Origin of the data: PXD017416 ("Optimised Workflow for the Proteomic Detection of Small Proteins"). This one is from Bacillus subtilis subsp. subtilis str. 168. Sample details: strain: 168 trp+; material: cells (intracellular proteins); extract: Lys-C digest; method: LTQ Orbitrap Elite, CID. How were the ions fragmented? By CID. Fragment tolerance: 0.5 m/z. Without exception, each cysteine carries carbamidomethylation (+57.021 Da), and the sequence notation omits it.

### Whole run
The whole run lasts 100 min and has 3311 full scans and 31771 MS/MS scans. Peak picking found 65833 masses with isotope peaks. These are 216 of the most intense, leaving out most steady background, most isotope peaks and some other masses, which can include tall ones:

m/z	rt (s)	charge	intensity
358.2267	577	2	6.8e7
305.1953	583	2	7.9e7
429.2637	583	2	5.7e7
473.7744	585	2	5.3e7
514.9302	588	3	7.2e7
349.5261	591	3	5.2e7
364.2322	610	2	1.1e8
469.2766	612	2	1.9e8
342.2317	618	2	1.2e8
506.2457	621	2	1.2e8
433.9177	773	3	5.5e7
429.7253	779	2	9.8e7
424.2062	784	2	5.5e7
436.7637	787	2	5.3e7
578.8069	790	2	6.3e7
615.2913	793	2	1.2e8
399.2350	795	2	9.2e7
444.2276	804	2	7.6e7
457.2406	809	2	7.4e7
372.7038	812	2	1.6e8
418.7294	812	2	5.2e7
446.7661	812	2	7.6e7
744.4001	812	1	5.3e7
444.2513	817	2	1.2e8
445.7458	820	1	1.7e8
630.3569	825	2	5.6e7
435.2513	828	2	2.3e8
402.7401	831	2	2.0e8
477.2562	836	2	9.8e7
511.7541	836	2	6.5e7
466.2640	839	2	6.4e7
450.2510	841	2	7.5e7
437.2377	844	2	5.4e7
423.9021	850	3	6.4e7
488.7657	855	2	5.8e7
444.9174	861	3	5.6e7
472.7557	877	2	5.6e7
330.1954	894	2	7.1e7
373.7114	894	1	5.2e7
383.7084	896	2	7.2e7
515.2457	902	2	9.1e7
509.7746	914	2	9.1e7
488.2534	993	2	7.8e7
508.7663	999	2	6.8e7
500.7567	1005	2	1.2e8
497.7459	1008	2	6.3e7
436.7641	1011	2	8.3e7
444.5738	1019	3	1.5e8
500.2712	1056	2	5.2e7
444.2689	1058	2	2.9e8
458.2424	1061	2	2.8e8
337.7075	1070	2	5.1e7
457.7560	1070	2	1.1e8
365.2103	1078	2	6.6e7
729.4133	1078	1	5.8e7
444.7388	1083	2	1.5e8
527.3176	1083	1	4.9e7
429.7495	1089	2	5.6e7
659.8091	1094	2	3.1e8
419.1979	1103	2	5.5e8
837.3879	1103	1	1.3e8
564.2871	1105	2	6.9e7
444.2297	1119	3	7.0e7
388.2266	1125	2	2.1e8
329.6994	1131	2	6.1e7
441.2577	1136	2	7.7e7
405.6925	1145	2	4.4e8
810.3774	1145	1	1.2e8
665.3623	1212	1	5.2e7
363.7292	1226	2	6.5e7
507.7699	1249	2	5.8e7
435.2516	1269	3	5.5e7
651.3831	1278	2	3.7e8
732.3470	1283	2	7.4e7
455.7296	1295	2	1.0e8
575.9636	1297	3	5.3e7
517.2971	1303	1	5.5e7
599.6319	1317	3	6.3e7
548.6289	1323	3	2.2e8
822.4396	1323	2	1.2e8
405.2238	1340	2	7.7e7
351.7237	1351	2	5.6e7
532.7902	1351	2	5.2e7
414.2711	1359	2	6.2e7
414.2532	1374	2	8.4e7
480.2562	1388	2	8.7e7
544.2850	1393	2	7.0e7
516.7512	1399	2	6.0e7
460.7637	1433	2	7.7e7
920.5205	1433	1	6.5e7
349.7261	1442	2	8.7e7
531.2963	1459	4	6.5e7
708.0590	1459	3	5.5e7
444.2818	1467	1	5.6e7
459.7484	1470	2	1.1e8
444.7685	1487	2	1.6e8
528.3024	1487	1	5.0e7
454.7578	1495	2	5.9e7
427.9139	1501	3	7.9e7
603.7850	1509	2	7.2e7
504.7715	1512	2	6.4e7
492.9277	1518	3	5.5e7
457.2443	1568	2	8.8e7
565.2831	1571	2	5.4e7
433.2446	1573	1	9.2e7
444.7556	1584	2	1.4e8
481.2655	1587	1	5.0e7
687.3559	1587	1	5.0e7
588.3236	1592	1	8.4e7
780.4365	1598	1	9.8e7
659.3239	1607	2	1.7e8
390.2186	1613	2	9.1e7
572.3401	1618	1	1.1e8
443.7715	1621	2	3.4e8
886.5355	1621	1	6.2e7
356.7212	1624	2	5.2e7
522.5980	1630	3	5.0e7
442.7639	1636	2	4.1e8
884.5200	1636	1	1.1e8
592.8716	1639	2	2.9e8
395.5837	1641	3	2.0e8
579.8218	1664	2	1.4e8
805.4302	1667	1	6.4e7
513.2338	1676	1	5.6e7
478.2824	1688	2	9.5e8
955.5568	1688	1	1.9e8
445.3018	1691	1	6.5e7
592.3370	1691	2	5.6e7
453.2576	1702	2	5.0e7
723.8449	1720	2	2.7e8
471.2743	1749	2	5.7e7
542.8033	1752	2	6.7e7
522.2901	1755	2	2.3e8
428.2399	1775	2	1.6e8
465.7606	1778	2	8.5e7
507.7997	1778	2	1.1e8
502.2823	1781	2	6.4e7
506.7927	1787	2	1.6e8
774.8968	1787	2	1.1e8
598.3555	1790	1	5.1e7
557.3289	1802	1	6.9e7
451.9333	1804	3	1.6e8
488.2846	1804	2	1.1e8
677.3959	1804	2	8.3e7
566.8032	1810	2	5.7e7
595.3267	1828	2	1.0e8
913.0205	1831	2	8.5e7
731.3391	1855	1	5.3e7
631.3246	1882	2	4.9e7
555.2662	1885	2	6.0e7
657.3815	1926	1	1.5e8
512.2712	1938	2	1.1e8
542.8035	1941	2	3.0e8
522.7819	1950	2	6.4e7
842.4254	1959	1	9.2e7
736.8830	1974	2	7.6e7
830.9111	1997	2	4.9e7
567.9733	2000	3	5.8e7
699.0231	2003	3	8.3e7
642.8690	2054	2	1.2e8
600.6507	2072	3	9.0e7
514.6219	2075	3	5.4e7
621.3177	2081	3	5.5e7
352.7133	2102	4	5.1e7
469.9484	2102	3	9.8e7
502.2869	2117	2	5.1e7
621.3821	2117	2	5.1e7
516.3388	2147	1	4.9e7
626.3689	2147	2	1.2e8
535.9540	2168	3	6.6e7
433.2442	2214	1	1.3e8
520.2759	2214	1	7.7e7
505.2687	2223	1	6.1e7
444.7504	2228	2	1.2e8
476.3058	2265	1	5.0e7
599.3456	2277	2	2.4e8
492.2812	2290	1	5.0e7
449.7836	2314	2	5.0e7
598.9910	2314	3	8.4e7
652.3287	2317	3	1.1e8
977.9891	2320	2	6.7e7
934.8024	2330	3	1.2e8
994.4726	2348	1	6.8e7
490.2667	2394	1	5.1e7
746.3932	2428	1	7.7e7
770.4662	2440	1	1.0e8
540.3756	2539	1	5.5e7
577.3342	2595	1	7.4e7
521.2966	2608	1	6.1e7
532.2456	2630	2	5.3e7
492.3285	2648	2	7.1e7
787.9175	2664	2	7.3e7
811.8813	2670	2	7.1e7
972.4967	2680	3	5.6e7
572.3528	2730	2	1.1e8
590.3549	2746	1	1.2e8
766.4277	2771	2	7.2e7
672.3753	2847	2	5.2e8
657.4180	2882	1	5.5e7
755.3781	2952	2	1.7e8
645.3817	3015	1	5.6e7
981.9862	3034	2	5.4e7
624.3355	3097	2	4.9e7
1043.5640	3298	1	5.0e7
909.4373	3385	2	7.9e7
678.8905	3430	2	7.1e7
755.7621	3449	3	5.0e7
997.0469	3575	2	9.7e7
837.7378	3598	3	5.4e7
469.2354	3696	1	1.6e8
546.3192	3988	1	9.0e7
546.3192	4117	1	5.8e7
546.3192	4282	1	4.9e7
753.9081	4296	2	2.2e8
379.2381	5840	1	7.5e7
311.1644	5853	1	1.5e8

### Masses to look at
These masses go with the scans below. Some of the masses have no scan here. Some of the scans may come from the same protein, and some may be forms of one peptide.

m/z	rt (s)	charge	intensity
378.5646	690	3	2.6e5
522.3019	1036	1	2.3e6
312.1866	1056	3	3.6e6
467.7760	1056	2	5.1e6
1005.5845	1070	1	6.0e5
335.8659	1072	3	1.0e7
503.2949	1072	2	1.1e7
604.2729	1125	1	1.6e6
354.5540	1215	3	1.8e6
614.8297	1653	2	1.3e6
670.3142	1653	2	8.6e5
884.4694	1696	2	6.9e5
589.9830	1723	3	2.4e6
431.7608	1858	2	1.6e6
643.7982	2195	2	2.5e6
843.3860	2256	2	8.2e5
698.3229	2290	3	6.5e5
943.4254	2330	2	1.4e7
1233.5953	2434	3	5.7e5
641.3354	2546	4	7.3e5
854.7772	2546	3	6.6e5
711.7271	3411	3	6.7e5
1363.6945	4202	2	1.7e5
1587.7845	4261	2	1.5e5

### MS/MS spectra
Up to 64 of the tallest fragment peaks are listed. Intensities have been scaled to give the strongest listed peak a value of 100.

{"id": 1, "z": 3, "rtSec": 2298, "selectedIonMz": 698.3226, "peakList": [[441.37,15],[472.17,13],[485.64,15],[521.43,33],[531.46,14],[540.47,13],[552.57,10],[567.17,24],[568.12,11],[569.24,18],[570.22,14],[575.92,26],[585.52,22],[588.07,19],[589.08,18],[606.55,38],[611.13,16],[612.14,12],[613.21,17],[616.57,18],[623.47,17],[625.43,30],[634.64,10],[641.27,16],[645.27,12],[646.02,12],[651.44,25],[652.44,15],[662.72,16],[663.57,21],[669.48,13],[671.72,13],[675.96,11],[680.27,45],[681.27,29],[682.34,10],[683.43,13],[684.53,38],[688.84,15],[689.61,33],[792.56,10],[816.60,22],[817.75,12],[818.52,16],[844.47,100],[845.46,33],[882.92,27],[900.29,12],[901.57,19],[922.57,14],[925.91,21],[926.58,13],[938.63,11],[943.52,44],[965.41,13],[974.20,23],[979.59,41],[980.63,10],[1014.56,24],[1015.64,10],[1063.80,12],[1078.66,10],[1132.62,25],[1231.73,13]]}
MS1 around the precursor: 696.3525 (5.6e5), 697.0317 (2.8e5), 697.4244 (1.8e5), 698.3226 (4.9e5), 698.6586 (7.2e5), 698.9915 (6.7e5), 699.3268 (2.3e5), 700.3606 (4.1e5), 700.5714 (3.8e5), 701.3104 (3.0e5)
Putative peptide: ELGGRGVSYCAVCDGAFFK (prob. 0.99)
Protein: Thioredoxin reductase (trxB, P80880)
Matched peaks:
844.47  y7
943.52  y8
684.53  y6
845.46  y7 isotope
625.43  b12^2+
575.92  b11^2+
651.44  b7-18
1014.56  y9
925.91  y17^2+
588.07  y10^2+
569.24  y5
441.37  y3
669.48  b7 or y11^2+
540.47  b10^2+
1015.64  y9 isotope

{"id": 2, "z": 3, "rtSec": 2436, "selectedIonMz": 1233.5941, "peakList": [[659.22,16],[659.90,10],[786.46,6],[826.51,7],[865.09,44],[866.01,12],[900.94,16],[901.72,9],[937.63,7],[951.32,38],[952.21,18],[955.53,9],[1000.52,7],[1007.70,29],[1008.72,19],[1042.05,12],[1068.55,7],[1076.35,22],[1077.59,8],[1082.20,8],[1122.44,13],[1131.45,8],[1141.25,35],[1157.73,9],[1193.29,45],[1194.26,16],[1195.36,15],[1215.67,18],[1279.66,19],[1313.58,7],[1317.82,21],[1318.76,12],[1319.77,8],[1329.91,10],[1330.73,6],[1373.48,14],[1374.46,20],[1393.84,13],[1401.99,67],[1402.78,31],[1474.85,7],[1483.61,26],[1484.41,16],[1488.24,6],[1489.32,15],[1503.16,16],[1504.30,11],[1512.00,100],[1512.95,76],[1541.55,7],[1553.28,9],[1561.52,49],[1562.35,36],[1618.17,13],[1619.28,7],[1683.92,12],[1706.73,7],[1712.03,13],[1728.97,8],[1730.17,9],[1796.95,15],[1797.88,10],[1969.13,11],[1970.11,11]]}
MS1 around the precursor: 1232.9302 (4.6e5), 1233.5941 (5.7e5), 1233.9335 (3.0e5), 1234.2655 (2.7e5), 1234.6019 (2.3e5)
Putative peptide: IYGEIVGYGSTGDAYHITAPAQDGEGGARAMQEAIK selected as M+2 (prob. 0.85) or IYGEIVGYGSTGDAYHITAPAQ[Deamidated]DGEGGARAMQEAIK selected as M+1 (prob. 0.15)
The 1 Da shift has two readings: isotope or deamidation.
Protein: 3-oxoacyl-[acyl-carrier-protein] synthase 2 (fabF, O34340)
Matched peaks, assuming the first:
1512.00  y30^2+
1401.99  y28^2+
1561.52  y31^2+
1193.29  y23^2+
865.09  y17^2+
951.32  y19^2+
1141.25  y34^3+
1007.70  y20^2+
1483.61  y29^2+
1076.35  y21^2+
1317.82  y13
900.94  y18^2+
1796.95  b17
1373.48  y27^2+
1618.17  y32^2+
1318.76  y13 isotope
1683.92  b33^2+ or b16
1970.11  b19 isotope
1969.13  b19
1329.91  y26^2+
1797.88  b17 isotope
1157.73  y22^2+
1728.97  y17
1131.45  y11
1000.52  y9-17

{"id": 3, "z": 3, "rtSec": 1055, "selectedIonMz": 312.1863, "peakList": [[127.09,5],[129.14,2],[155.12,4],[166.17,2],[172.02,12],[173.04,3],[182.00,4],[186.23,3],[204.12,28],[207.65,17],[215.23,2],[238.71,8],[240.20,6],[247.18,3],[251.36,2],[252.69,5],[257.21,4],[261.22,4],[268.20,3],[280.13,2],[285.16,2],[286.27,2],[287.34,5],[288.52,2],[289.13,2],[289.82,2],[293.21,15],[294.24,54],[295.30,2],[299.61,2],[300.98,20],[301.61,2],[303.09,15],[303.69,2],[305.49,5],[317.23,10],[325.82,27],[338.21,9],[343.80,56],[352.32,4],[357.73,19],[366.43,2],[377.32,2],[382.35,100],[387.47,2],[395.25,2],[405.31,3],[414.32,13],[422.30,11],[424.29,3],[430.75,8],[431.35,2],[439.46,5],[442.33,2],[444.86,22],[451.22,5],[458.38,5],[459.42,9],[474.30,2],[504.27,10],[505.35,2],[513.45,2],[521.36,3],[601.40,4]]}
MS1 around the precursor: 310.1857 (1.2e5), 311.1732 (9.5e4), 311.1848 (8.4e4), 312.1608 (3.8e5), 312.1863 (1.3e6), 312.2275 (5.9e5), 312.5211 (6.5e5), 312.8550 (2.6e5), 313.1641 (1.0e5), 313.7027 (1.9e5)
Putative peptide: GNIHVPIGK (prob. 0.99)
Protein: Large ribosomal subunit protein uL1 (rplA, Q06797)
Matched peaks:
382.35  y7^2+
204.12  y2
325.82  y6^2+
207.65  y4^2+
293.21  y8^3+
414.32  y4
172.02  b2
422.30  b4
504.27  b5-17
317.23  y3
439.46  y8^2+
261.22  b5^2+
521.36  b5
285.16  b3
505.35  b5-17 isotope

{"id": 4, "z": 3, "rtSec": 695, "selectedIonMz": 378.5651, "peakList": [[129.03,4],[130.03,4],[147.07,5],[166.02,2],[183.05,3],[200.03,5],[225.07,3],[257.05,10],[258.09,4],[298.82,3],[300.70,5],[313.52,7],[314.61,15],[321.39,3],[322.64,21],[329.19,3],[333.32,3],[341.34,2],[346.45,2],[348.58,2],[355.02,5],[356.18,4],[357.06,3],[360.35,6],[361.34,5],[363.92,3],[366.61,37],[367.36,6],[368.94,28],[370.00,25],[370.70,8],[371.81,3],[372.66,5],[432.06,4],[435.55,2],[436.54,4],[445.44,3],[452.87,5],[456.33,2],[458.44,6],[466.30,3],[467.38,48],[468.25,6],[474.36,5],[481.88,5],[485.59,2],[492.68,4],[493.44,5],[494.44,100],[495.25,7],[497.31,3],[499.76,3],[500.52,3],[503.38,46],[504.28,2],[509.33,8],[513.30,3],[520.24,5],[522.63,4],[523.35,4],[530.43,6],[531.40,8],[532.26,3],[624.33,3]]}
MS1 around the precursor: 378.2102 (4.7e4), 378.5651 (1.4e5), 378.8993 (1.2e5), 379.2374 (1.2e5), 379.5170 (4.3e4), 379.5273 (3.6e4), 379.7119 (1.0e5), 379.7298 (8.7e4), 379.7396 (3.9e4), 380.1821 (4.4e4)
Putative peptide: KAGNIHVPIGK (prob. 0.85)
Protein: Large ribosomal subunit protein uL1 (rplA, Q06797)
Matched peaks:
494.44  b10^2+
503.38  y10^2+
257.05  b3 or y5^2+
147.07  y1
513.30  y5

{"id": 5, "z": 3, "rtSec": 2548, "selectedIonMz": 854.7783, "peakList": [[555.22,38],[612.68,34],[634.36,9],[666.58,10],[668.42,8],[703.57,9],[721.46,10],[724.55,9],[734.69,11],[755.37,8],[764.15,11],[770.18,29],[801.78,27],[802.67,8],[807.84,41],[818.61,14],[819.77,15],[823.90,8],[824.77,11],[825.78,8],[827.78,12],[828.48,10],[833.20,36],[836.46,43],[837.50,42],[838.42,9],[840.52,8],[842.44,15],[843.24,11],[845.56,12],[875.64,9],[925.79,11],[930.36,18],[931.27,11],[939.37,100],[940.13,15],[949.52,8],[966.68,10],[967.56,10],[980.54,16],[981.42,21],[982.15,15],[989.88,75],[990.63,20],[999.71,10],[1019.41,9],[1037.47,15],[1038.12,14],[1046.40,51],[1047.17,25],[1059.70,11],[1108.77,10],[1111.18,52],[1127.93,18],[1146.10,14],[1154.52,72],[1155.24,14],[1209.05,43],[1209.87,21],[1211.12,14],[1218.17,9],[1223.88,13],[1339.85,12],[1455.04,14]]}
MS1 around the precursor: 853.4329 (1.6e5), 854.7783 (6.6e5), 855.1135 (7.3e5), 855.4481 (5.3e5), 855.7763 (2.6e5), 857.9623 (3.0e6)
Putative peptide: AALSELTPDRLGDDAASNVRSLYK (prob. 0.99)
Protein: 4-deoxy-L-threo-5-hexosulose-uronate ketol-isomerase (kduI, P50843)
Matched peaks:
939.37  y17^2+
989.88  y18^2+
1154.52  y21^2+
1046.40  y19^2+
1209.05  b23^2+
807.84  y22^3+
833.20  y15^2+
612.68  b12^2+ or y11^2+
1037.47  y9 or b10-17
842.44  b17^2+
1339.85  b13
1108.77  y10
966.68  y8
666.58  y5
668.42  b7-18

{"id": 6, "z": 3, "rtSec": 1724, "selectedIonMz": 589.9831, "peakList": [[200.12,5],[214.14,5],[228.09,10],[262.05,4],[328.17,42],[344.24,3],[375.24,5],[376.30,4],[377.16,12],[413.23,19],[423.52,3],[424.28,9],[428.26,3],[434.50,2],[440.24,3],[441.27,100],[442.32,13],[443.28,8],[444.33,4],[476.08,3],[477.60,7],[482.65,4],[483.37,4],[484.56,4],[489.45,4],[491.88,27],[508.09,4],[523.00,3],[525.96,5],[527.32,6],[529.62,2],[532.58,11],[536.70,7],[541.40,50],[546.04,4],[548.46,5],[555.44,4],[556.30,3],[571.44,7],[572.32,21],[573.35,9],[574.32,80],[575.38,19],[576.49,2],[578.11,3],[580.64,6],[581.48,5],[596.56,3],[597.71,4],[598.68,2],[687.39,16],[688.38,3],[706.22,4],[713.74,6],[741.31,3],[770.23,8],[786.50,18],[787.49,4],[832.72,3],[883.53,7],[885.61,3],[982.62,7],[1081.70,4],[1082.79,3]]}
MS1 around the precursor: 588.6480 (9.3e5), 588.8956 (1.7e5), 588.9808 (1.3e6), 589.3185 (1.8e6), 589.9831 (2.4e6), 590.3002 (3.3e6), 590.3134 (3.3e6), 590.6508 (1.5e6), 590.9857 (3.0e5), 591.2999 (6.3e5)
Putative peptide: NDQQIRGAVVLPN[Deamidated]GTGK (prob. 0.80)
Protein: Large ribosomal subunit protein uL1 (rplA, Q06797), if the peptide is right
Matched peaks:
574.32  y6
541.40  b10^2+
491.88  b9^2+
575.38  y6 isotope
786.50  y8
687.39  y7
532.58  b10-18^2+
770.23  y15^2+
883.53  b8
982.62  b9
1081.70  b10
787.49  y8 isotope
885.61  y9
688.38  y7 isotope
1082.79  b10 isotope

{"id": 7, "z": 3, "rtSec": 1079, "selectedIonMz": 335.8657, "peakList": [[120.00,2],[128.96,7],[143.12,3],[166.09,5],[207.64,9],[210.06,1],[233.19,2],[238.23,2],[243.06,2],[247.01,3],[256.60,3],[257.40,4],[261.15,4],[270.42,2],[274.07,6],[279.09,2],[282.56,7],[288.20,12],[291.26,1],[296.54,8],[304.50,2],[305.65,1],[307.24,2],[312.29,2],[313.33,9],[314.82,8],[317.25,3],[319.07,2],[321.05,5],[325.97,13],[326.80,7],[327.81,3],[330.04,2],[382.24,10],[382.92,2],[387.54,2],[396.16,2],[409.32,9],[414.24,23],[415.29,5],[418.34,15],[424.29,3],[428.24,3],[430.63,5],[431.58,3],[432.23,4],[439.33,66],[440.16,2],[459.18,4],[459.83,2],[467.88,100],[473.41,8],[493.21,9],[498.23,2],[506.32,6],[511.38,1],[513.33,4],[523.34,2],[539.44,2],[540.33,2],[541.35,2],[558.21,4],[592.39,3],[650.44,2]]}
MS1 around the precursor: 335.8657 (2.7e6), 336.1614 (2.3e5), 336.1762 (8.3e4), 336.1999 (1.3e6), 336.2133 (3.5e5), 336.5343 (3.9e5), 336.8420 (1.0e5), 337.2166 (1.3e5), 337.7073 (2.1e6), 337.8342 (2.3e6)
Against scan 3, this peptide measures about 71.04 Da heavier. Recurring here: scan 3's y4, y4^2+, y6^2+, y7^2+ and y8^2+. Shifted by that mass, divided by the ion's charge: scan 3's b2 to 243.06 (b3 here), b4 to 493.21 (b5 here), b5 to 592.39 (b6 here), b5^2+ to 296.54 (b6^2+ here).
Putative peptide: AGNIHVPIGK (prob. 0.99)
Protein: Large ribosomal subunit protein uL1 (rplA, Q06797)
Matched peaks:
467.88  y9^2+
439.33  y8^2+
414.24  y4
325.97  y6^2+
382.24  y7^2+
493.21  b5
207.64  y4^2+
296.54  b6^2+
415.29  y4 isotope
513.33  y5
592.39  b6
243.06  b3

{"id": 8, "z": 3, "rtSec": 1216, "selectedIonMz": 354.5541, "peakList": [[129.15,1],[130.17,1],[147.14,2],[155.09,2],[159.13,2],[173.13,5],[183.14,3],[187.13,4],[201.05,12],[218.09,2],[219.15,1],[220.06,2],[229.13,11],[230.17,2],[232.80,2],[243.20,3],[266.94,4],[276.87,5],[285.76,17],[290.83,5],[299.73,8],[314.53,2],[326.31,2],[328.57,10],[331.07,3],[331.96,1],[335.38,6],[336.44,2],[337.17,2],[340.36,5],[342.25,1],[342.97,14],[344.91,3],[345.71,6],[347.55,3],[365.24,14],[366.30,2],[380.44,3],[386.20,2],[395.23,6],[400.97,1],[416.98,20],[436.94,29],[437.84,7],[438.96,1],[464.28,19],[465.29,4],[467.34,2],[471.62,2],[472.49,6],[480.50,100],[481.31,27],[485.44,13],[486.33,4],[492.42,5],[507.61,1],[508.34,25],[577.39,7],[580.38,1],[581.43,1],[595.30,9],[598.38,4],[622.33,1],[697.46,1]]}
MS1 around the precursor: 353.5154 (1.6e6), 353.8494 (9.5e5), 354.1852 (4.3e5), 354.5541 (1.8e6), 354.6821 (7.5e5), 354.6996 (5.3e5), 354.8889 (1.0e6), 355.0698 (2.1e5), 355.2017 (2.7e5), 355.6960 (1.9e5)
Putative peptide: TQRVLVFAK (prob. 0.99)
Protein: Large ribosomal subunit protein uL1 (rplA, Q06797)
Matched peaks:
480.50  y8^2+
416.98  y7^2+
464.28  y4
365.24  y3
485.44  b4
201.05  y2-17
299.73  b5^2+
577.39  y5
465.29  y4 isotope
598.38  b5
486.33  b4 isotope
243.20  b4^2+
232.80  y4^2+
366.30  y3 isotope

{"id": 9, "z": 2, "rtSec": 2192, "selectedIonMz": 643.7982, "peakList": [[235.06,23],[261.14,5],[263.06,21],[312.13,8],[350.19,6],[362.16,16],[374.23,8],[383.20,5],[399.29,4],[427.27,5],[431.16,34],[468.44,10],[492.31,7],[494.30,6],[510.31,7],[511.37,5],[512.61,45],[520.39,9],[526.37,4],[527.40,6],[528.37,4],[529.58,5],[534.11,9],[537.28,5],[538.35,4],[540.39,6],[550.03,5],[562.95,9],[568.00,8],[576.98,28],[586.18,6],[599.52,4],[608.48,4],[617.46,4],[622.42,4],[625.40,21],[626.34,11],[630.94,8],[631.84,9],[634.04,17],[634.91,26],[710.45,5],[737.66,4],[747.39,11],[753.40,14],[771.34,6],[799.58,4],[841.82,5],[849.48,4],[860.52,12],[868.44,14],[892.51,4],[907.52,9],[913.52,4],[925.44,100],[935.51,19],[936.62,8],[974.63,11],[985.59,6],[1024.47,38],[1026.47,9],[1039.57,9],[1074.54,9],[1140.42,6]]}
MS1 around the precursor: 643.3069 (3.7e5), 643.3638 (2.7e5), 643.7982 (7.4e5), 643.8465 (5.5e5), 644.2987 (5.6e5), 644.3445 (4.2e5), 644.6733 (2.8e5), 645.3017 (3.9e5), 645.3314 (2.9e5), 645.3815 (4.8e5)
Putative peptide: DFVGDTDYINK (prob. 0.99)
Protein: Large ribosomal subunit protein uL1 (rplA, Q06797)
Matched peaks:
925.44  y8
512.61  y9^2+
1024.47  y9
634.91  precursor-18^2+
235.06  a2
263.06  b2
362.16  b3
753.40  y6
868.44  y7
1026.47  b9
534.11  b5
374.23  y3
1140.42  b10
261.14  y2
537.28  y4

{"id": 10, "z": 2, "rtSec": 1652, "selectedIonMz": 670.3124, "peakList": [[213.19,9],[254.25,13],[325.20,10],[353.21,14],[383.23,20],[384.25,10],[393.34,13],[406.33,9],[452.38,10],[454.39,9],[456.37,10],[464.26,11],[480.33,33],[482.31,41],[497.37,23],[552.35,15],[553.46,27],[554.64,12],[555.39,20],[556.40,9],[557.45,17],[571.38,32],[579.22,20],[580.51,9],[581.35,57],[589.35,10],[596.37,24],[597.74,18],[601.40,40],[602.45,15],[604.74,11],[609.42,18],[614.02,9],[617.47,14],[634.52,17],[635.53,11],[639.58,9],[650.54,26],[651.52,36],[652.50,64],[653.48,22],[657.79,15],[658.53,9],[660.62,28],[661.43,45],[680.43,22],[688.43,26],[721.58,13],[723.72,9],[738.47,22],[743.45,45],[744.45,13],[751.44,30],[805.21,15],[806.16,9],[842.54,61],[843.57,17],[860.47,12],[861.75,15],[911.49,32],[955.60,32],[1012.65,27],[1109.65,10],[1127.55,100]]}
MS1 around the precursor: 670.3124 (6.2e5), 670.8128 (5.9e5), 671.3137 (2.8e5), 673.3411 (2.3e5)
Putative peptide: IVDTCAAEFDAK (prob. 0.99)
Protein: Carbamoyl phosphate synthase arginine-specific large chain (carB, P18185)
Matched peaks:
1127.55  y10
842.54  b8-18
661.43  precursor-18^2+
480.33  y4
911.49  y8
571.38  b5-18
751.44  y7
1012.65  y9
680.43  y6
609.42  y5
843.57  b8-18 isotope
860.47  b8
589.35  b5
456.37  y8^2+
614.02  y11^2+
213.19  b2

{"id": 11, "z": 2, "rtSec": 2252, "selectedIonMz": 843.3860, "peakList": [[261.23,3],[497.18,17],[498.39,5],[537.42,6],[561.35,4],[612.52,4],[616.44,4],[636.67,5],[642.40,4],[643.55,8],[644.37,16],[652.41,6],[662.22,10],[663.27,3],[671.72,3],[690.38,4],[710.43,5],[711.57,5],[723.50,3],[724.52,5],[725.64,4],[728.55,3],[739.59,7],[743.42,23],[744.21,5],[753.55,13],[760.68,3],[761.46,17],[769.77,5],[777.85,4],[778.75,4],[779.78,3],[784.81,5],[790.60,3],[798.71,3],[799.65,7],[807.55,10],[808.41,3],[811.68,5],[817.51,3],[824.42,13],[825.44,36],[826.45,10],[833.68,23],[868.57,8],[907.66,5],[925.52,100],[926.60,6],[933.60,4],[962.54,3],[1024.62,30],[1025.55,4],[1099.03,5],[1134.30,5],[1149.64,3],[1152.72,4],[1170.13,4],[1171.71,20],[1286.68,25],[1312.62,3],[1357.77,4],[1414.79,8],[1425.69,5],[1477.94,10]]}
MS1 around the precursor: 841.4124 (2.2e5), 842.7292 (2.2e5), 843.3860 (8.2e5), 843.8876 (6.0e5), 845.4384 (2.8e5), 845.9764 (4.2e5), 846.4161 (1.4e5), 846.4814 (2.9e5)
Against scan 9, the neutral mass is about 399.18 Da heavier. The peaks in common include that scan's y2, y4, y6, y7, y8 and y9. Moved by the same mass: scan 9's b2 to 662.22 (b7 here), b3 to 761.46 (b8 here), b5 to 933.60 (b10 here), b9 to 1425.69 (b14 here).
Putative peptide: EAAGADFVGDTDYINK (prob. 0.99)
Protein: Large ribosomal subunit protein uL1 (rplA, Q06797)
Matched peaks:
925.52  y8
1024.62  y9
1286.68  y11
743.42  b8-18 or y14^2+
1171.71  y10
497.18  b6-18
761.46  b8
644.37  b7-18
753.55  y6
662.22  b7
868.57  y7
1414.79  y13
652.41  y5
926.60  y8 isotope
537.42  y4
1425.69  b14
933.60  b10
1025.55  y9 isotope
1357.77  y12
1312.62  b13
1149.64  b12
261.23  y2
663.27  b7 isotope

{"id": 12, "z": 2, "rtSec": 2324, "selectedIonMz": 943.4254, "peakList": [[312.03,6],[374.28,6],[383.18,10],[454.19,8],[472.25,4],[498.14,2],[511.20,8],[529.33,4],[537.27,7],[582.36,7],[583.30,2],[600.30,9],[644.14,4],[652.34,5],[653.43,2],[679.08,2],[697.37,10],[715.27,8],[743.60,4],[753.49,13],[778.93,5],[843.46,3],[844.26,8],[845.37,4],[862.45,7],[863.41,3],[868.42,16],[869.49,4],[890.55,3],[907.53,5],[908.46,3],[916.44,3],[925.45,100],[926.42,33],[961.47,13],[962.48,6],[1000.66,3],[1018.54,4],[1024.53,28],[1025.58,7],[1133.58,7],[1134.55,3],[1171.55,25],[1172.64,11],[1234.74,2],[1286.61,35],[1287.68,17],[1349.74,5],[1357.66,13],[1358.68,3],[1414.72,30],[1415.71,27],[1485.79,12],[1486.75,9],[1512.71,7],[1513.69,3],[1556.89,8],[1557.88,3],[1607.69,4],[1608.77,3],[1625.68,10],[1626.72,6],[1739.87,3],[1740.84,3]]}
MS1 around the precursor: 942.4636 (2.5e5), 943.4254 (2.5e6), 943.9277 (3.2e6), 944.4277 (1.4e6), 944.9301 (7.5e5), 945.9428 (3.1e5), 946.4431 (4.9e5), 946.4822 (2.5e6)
Relative to scan 11, the neutral mass is about 200.08 Da heavier. Shared peaks include scan 11's y6, y7, y8, y9, y10, y11, y12 and y13. Shifted by that mass: that scan's b7 to 862.45 (b9 here), b8 to 961.47 (b10 here), b10 to 1133.58 (b12 here), b13 to 1512.71 (b15 here), b14 to 1625.68 (b16 here).
Putative peptide: EAEAAGADFVGDTDYINK (prob. 0.99)
Protein: Large ribosomal subunit protein uL1 (rplA, Q06797)
Matched peaks:
925.45  y8
1286.61  y11
926.42  y8 isotope
1414.72  y13
1024.53  y9
1415.71  y13 isotope
1171.55  y10
1287.68  y11 isotope
868.42  y7
1357.66  y12
753.49  y6
961.47  b10
1485.79  y14
1172.64  y10 isotope
383.18  b4-18
697.37  b8-18
1625.68  b16
1486.75  y14 isotope
600.30  b7
844.26  b9-18
511.20  b6-18
1556.89  y15
715.27  b8
454.19  b5-18
862.45  b9
537.27  y4
1512.71  b15
1025.58  y9 isotope
582.36  b7-18
1133.58  b12
374.28  y3
312.03  b3-18
962.48  b10 isotope
1626.72  b16 isotope
907.53  y8-18
778.93  y15^2+
652.34  y5
1607.69  b16-18
1018.54  b11
869.49  y7 isotope
472.25  b5
529.33  b6
743.60  y14^2+
1358.68  y12 isotope
1513.69  b15 isotope
843.46  y16^2+
1557.88  y15 isotope
1134.55  b12 isotope
863.41  b9 isotope
1608.77  b16-18 isotope
653.43  y5 isotope

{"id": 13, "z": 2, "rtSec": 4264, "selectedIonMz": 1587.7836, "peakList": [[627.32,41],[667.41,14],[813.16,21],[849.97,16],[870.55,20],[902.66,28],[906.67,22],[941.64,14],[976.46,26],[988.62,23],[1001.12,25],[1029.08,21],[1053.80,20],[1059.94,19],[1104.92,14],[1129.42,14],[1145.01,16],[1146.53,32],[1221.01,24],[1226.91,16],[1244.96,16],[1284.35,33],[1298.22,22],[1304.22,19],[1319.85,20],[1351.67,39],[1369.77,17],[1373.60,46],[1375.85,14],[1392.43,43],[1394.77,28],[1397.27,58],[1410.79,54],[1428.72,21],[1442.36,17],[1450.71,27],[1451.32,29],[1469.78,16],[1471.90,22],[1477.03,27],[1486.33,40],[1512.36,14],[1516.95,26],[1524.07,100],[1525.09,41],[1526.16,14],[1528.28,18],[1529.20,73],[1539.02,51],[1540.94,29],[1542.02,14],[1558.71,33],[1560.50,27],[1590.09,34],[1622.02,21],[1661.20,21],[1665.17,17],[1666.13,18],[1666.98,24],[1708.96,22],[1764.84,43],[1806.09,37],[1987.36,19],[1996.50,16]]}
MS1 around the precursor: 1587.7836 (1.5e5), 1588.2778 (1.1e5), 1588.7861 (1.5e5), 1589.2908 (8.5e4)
Putative peptide: no reliable match

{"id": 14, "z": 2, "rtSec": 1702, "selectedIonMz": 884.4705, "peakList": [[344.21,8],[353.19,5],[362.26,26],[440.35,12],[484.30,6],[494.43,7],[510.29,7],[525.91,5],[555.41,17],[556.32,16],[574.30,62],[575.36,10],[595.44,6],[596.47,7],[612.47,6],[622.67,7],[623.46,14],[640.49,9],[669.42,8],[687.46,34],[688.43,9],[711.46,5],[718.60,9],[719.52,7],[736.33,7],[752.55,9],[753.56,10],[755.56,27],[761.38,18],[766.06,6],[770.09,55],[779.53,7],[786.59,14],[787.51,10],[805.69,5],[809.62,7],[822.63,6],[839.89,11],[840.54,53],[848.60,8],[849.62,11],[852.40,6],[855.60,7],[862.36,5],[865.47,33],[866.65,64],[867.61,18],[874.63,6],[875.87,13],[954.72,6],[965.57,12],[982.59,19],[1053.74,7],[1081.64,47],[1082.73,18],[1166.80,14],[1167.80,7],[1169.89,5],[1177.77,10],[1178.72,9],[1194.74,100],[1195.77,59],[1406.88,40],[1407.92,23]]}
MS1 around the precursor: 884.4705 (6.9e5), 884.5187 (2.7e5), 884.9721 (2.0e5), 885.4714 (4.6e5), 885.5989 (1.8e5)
Putative peptide: NDQQIRGAVVLPN[Deamidated]GTGK (prob. 0.90)
Protein: Large ribosomal subunit protein uL1 (rplA, Q06797)
Matched peaks:
1194.74  b11
574.30  y6
1195.77  b11 isotope
770.09  y15^2+
1081.64  b10
1406.88  b13
687.46  y7
865.47  b8-18
755.56  b6
362.26  y4
1407.92  b13 isotope
982.59  b9
1082.73  b10 isotope
786.59  y8
875.87  precursor-18^2+
965.57  b9-17
1177.77  b11-17
575.36  y6 isotope
688.43  y7 isotope
1178.72  b11-17 isotope
344.21  y4-18
669.42  y7-18
855.60  a8
1053.74  a10

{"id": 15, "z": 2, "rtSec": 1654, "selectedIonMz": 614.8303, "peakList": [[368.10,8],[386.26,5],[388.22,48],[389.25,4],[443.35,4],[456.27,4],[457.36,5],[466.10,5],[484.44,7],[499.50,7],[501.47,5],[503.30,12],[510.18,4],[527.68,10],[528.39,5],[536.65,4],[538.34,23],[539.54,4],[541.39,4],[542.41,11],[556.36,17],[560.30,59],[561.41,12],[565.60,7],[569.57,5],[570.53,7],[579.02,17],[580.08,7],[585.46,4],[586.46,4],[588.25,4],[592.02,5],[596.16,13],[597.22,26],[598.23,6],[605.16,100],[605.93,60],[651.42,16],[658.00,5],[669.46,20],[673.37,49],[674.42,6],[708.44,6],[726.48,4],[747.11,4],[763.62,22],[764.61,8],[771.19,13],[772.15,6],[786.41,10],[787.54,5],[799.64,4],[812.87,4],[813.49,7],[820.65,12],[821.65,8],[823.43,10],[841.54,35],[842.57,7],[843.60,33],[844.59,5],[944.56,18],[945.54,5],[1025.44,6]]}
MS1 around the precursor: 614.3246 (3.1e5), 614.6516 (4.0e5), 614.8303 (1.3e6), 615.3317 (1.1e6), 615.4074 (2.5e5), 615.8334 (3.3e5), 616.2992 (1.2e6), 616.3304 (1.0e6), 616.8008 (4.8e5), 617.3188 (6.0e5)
Putative peptide: VGGATGLIGDPSGK (prob. 0.99)
Protein: Tyrosine--tRNA ligase 1 (tyrS1, P22326)
Matched peaks:
560.30  y6
673.37  y7
388.22  y4
841.54  b10
843.60  y9
538.34  b7-18
669.46  b8
944.56  y10
556.36  b7
651.42  b8-18
503.30  y5
561.41  y6 isotope
786.41  y8
823.43  b10-18
842.57  b10 isotope
813.49  a10
708.44  b9-18
674.42  y7 isotope
844.59  y9 isotope
386.26  b5
945.54  y10 isotope
787.54  y8 isotope
443.35  b6
389.25  y4 isotope
726.48  b9

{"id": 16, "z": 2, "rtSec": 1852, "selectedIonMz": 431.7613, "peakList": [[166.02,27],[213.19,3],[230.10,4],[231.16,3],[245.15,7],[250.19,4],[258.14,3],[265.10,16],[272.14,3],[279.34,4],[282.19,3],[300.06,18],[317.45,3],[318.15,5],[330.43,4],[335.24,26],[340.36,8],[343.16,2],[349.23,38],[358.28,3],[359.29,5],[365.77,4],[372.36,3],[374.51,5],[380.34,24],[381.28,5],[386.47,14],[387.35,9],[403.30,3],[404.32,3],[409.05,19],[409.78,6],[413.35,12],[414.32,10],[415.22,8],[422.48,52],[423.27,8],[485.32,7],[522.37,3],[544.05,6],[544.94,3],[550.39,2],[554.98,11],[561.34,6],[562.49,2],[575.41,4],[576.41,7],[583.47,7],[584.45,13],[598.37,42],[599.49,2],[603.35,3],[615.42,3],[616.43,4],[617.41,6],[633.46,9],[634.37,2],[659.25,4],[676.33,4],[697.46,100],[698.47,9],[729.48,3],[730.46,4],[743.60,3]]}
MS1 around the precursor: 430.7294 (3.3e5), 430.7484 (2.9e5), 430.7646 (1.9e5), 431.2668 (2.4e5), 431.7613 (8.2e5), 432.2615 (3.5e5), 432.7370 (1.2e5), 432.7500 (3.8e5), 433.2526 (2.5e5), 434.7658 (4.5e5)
Against scan 8, this peptide measures about 199.13 Da lighter. Recurring here: scan 8's b4 and b5. Moved by the same mass: that scan's y3 to 166.02 (y1 here), y4 to 265.10 (y2 here).
Putative peptide: TQRVLVF (prob. 0.98)
Protein: Large ribosomal subunit protein uL1 (rplA, Q06797)
Matched peaks:
697.46  b6
422.48  precursor-18^2+
598.37  b5
349.23  b6^2+
166.02  y1
265.10  y2
633.46  y5
698.47  b6 isotope
485.32  b4
230.10  b2
616.43  y5-17
358.28  a3
213.19  b2-17
599.49  b5 isotope
634.37  y5 isotope

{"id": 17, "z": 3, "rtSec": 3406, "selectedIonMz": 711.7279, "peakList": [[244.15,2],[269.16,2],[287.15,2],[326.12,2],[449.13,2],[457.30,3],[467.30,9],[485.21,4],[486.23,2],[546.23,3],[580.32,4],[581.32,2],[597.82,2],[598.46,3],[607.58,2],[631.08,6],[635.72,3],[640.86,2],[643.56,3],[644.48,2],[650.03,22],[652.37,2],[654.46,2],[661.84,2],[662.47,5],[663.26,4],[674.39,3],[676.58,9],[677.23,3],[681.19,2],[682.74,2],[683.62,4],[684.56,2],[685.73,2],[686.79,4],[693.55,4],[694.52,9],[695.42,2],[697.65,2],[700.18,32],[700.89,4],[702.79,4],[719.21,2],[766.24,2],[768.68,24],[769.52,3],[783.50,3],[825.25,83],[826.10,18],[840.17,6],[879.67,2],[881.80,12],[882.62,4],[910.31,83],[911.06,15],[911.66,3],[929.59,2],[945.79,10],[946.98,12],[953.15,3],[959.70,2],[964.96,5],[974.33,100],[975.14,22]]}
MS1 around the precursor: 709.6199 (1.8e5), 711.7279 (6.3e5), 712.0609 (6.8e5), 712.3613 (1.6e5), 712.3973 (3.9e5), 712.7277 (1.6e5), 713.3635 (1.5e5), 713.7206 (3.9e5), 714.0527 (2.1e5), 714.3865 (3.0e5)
Putative peptide: GEGAGIIVLEELEHALARGAK (prob. 0.99)
Protein: 3-oxoacyl-[acyl-carrier-protein] synthase 2 (fabF, O34340)
Matched peaks:
974.33  y19^2+
825.25  y15^2+
910.31  y17^2+
768.68  y14^2+
650.03  y19^3+
881.80  y16^2+
945.79  y18^2+
467.30  b6-18
662.47  y12^2+
580.32  b7-18
485.21  b6
244.15  b3
597.82  y11^2+
581.32  b7-18 isotope

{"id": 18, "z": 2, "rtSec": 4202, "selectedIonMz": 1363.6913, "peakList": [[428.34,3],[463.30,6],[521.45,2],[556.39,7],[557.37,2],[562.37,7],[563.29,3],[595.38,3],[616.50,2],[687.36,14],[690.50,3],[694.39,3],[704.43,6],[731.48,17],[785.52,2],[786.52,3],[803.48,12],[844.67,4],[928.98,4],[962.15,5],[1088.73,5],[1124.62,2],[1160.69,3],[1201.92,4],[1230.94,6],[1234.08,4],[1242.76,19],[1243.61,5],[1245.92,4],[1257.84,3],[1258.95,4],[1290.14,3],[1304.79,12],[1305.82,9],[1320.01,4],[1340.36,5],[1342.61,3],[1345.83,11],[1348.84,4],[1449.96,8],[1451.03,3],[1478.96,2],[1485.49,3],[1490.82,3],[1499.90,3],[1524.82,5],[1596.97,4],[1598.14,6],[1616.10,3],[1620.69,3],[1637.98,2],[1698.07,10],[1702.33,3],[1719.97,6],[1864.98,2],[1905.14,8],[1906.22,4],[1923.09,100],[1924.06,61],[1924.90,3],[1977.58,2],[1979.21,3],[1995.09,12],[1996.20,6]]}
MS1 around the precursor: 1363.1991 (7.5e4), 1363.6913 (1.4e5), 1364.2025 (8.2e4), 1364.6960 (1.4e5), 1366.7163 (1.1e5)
Putative peptide: no peptide assigned

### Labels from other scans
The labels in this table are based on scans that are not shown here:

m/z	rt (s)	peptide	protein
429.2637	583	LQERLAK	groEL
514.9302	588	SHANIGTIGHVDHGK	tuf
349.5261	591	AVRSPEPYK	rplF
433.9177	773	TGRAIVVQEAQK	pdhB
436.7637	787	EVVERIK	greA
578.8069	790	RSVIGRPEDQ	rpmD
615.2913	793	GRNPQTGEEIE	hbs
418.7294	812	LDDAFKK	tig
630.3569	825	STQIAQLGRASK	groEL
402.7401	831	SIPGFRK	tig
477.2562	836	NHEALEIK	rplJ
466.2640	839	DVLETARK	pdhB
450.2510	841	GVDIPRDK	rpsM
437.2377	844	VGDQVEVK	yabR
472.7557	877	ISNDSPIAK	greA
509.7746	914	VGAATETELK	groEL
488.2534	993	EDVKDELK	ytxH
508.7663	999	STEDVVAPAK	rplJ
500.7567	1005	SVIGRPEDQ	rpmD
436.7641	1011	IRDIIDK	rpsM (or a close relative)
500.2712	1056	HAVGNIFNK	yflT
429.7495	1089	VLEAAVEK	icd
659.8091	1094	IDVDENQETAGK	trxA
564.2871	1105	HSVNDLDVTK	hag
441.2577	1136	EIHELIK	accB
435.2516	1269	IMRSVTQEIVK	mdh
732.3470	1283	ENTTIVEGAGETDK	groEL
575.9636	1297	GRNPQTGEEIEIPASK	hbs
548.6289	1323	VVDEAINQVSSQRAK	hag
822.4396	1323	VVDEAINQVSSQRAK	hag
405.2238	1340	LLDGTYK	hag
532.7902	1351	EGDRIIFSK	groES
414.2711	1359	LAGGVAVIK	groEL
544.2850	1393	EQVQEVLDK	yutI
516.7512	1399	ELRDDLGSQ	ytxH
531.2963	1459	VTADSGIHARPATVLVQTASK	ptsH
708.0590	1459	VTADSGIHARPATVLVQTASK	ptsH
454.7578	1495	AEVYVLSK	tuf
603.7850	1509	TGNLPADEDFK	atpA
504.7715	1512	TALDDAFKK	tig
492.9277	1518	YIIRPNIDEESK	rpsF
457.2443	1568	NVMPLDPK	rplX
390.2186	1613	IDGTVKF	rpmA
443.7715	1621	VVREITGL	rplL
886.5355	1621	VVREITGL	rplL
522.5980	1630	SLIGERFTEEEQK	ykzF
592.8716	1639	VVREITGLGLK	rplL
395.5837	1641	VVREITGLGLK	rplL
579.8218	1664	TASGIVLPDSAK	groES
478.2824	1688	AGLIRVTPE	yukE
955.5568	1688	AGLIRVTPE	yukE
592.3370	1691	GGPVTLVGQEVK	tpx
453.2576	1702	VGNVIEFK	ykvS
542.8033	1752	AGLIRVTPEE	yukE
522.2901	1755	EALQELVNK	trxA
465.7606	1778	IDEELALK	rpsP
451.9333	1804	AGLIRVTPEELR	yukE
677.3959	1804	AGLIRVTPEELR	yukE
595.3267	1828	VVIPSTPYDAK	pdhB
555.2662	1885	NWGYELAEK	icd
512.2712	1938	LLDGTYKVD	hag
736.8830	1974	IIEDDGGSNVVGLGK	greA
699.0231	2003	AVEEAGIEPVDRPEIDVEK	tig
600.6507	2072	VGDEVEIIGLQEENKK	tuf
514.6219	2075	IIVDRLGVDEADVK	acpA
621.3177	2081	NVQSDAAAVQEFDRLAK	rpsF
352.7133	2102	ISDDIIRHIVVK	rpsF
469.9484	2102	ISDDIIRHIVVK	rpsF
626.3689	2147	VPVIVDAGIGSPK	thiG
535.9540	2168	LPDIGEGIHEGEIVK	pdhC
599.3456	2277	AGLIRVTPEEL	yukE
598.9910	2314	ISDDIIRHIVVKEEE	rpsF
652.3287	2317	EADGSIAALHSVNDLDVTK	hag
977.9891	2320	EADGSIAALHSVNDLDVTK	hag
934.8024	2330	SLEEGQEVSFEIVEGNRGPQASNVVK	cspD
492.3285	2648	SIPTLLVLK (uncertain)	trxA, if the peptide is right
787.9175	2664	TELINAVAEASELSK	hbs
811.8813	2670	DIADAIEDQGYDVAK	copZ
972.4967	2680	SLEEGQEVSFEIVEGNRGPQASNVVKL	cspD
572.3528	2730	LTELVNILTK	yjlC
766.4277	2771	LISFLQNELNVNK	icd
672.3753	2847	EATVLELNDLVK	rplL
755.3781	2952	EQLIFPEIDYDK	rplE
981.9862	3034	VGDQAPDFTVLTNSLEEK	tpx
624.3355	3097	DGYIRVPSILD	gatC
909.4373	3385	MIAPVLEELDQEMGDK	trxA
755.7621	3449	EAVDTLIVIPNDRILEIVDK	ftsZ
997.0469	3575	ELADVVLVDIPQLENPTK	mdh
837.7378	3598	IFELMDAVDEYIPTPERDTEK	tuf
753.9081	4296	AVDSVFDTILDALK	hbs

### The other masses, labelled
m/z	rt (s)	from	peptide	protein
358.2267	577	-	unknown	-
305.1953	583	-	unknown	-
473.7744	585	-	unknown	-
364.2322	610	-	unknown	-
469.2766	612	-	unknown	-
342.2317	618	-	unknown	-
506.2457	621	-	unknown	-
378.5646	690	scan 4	KAGNIHVPIGK	rplA
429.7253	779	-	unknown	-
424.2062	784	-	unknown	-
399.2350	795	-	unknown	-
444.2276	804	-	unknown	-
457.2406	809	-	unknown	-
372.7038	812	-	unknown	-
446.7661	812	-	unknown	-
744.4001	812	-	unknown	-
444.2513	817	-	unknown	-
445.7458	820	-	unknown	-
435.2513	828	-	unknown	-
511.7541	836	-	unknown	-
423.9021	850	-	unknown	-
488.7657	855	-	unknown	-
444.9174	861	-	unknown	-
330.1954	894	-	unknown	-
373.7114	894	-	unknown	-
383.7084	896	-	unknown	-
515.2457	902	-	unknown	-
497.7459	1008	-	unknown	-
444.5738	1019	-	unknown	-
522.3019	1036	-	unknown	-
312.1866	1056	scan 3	GNIHVPIGK	rplA
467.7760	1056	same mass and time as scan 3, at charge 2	GNIHVPIGK	rplA
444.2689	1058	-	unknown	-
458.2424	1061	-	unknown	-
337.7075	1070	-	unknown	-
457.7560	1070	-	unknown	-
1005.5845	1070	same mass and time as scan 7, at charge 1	AGNIHVPIGK	rplA
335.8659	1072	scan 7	AGNIHVPIGK	rplA
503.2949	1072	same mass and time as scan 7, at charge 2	AGNIHVPIGK	rplA
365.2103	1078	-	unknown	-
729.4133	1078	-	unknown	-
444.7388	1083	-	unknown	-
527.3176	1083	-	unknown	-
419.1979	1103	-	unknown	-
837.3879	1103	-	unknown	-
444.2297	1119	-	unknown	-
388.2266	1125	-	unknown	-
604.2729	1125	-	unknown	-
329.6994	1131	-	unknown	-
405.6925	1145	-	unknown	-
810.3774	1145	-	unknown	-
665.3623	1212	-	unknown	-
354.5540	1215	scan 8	TQRVLVFAK	rplA
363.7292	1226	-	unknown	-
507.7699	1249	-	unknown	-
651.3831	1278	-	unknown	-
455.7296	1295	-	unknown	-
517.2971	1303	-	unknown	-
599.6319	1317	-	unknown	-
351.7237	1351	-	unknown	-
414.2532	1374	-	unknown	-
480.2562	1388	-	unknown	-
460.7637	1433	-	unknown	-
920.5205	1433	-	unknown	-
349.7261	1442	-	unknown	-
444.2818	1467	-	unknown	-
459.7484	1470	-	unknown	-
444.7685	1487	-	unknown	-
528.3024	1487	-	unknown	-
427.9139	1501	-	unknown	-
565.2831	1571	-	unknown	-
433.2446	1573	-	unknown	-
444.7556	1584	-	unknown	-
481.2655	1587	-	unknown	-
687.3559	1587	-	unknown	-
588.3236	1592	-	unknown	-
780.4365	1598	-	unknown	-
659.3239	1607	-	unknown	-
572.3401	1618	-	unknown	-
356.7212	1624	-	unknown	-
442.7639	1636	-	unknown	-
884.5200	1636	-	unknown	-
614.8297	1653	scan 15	VGGATGLIGDPSGK	tyrS1
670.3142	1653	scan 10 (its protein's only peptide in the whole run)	IVDTCAAEFDAK	carB (rests on one peptide)
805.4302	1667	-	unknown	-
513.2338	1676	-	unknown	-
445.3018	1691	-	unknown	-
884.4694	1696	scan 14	NDQQIRGAVVLPN[Deamidated]GTGK	rplA
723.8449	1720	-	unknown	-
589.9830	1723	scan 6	NDQQIRGAVVLPN[Deamidated]GTGK (uncertain)	rplA, if the peptide is right
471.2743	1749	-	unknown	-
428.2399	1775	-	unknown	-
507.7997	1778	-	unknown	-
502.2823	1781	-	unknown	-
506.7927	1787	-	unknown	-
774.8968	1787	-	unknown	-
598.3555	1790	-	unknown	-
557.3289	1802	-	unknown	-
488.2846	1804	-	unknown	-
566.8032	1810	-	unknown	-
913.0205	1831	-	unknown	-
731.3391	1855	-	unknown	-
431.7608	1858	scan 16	TQRVLVF	rplA
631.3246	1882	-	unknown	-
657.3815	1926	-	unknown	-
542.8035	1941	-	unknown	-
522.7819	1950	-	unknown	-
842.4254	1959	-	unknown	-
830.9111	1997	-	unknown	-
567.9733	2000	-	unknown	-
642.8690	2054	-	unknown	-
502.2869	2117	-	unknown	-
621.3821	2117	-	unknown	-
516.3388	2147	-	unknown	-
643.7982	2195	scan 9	DFVGDTDYINK	rplA
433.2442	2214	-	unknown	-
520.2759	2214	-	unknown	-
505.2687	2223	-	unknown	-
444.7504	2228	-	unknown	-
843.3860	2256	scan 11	EAAGADFVGDTDYINK	rplA
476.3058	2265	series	likely an ethoxylated polymer, in a series 44.026 Da apart in neutral mass	-
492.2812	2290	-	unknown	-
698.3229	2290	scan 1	ELGGRGVSYCAVCDGAFFK	trxB
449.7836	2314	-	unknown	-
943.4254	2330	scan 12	EAEAAGADFVGDTDYINK	rplA
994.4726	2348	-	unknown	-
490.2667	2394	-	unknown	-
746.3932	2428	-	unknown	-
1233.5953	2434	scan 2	IYGEIVGYGSTGDAYHITAPAQDGEGGARAMQEAIK selected as M+2	fabF
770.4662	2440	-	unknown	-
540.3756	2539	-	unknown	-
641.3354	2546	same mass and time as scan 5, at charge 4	AALSELTPDRLGDDAASNVRSLYK	kduI
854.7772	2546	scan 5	AALSELTPDRLGDDAASNVRSLYK	kduI
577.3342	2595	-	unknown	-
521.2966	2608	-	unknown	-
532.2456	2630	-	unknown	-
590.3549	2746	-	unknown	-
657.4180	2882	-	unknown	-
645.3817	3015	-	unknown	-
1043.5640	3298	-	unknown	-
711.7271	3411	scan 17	GEGAGIIVLEELEHALARGAK	fabF
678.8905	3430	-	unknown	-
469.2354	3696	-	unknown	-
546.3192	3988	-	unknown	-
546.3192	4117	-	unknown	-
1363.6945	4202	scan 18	unknown	-
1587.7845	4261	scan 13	unknown	-
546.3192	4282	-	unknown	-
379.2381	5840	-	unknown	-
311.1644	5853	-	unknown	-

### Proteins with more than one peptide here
- Scans 2 and 17: 2 peptides of 3-oxoacyl-[acyl-carrier-protein] synthase 2 (fabF, O34340). These scans cover residues 232-288 of its 413 residues.
- Scans 3, 4, 7, 8, 9, 11, 12, 14 and 16: 9 peptides of Large ribosomal subunit protein uL1 (rplA, Q06797). These scans cover residues 55-80, 86-103 and 167-177 of its 232 residues. Scan 6 may belong here too.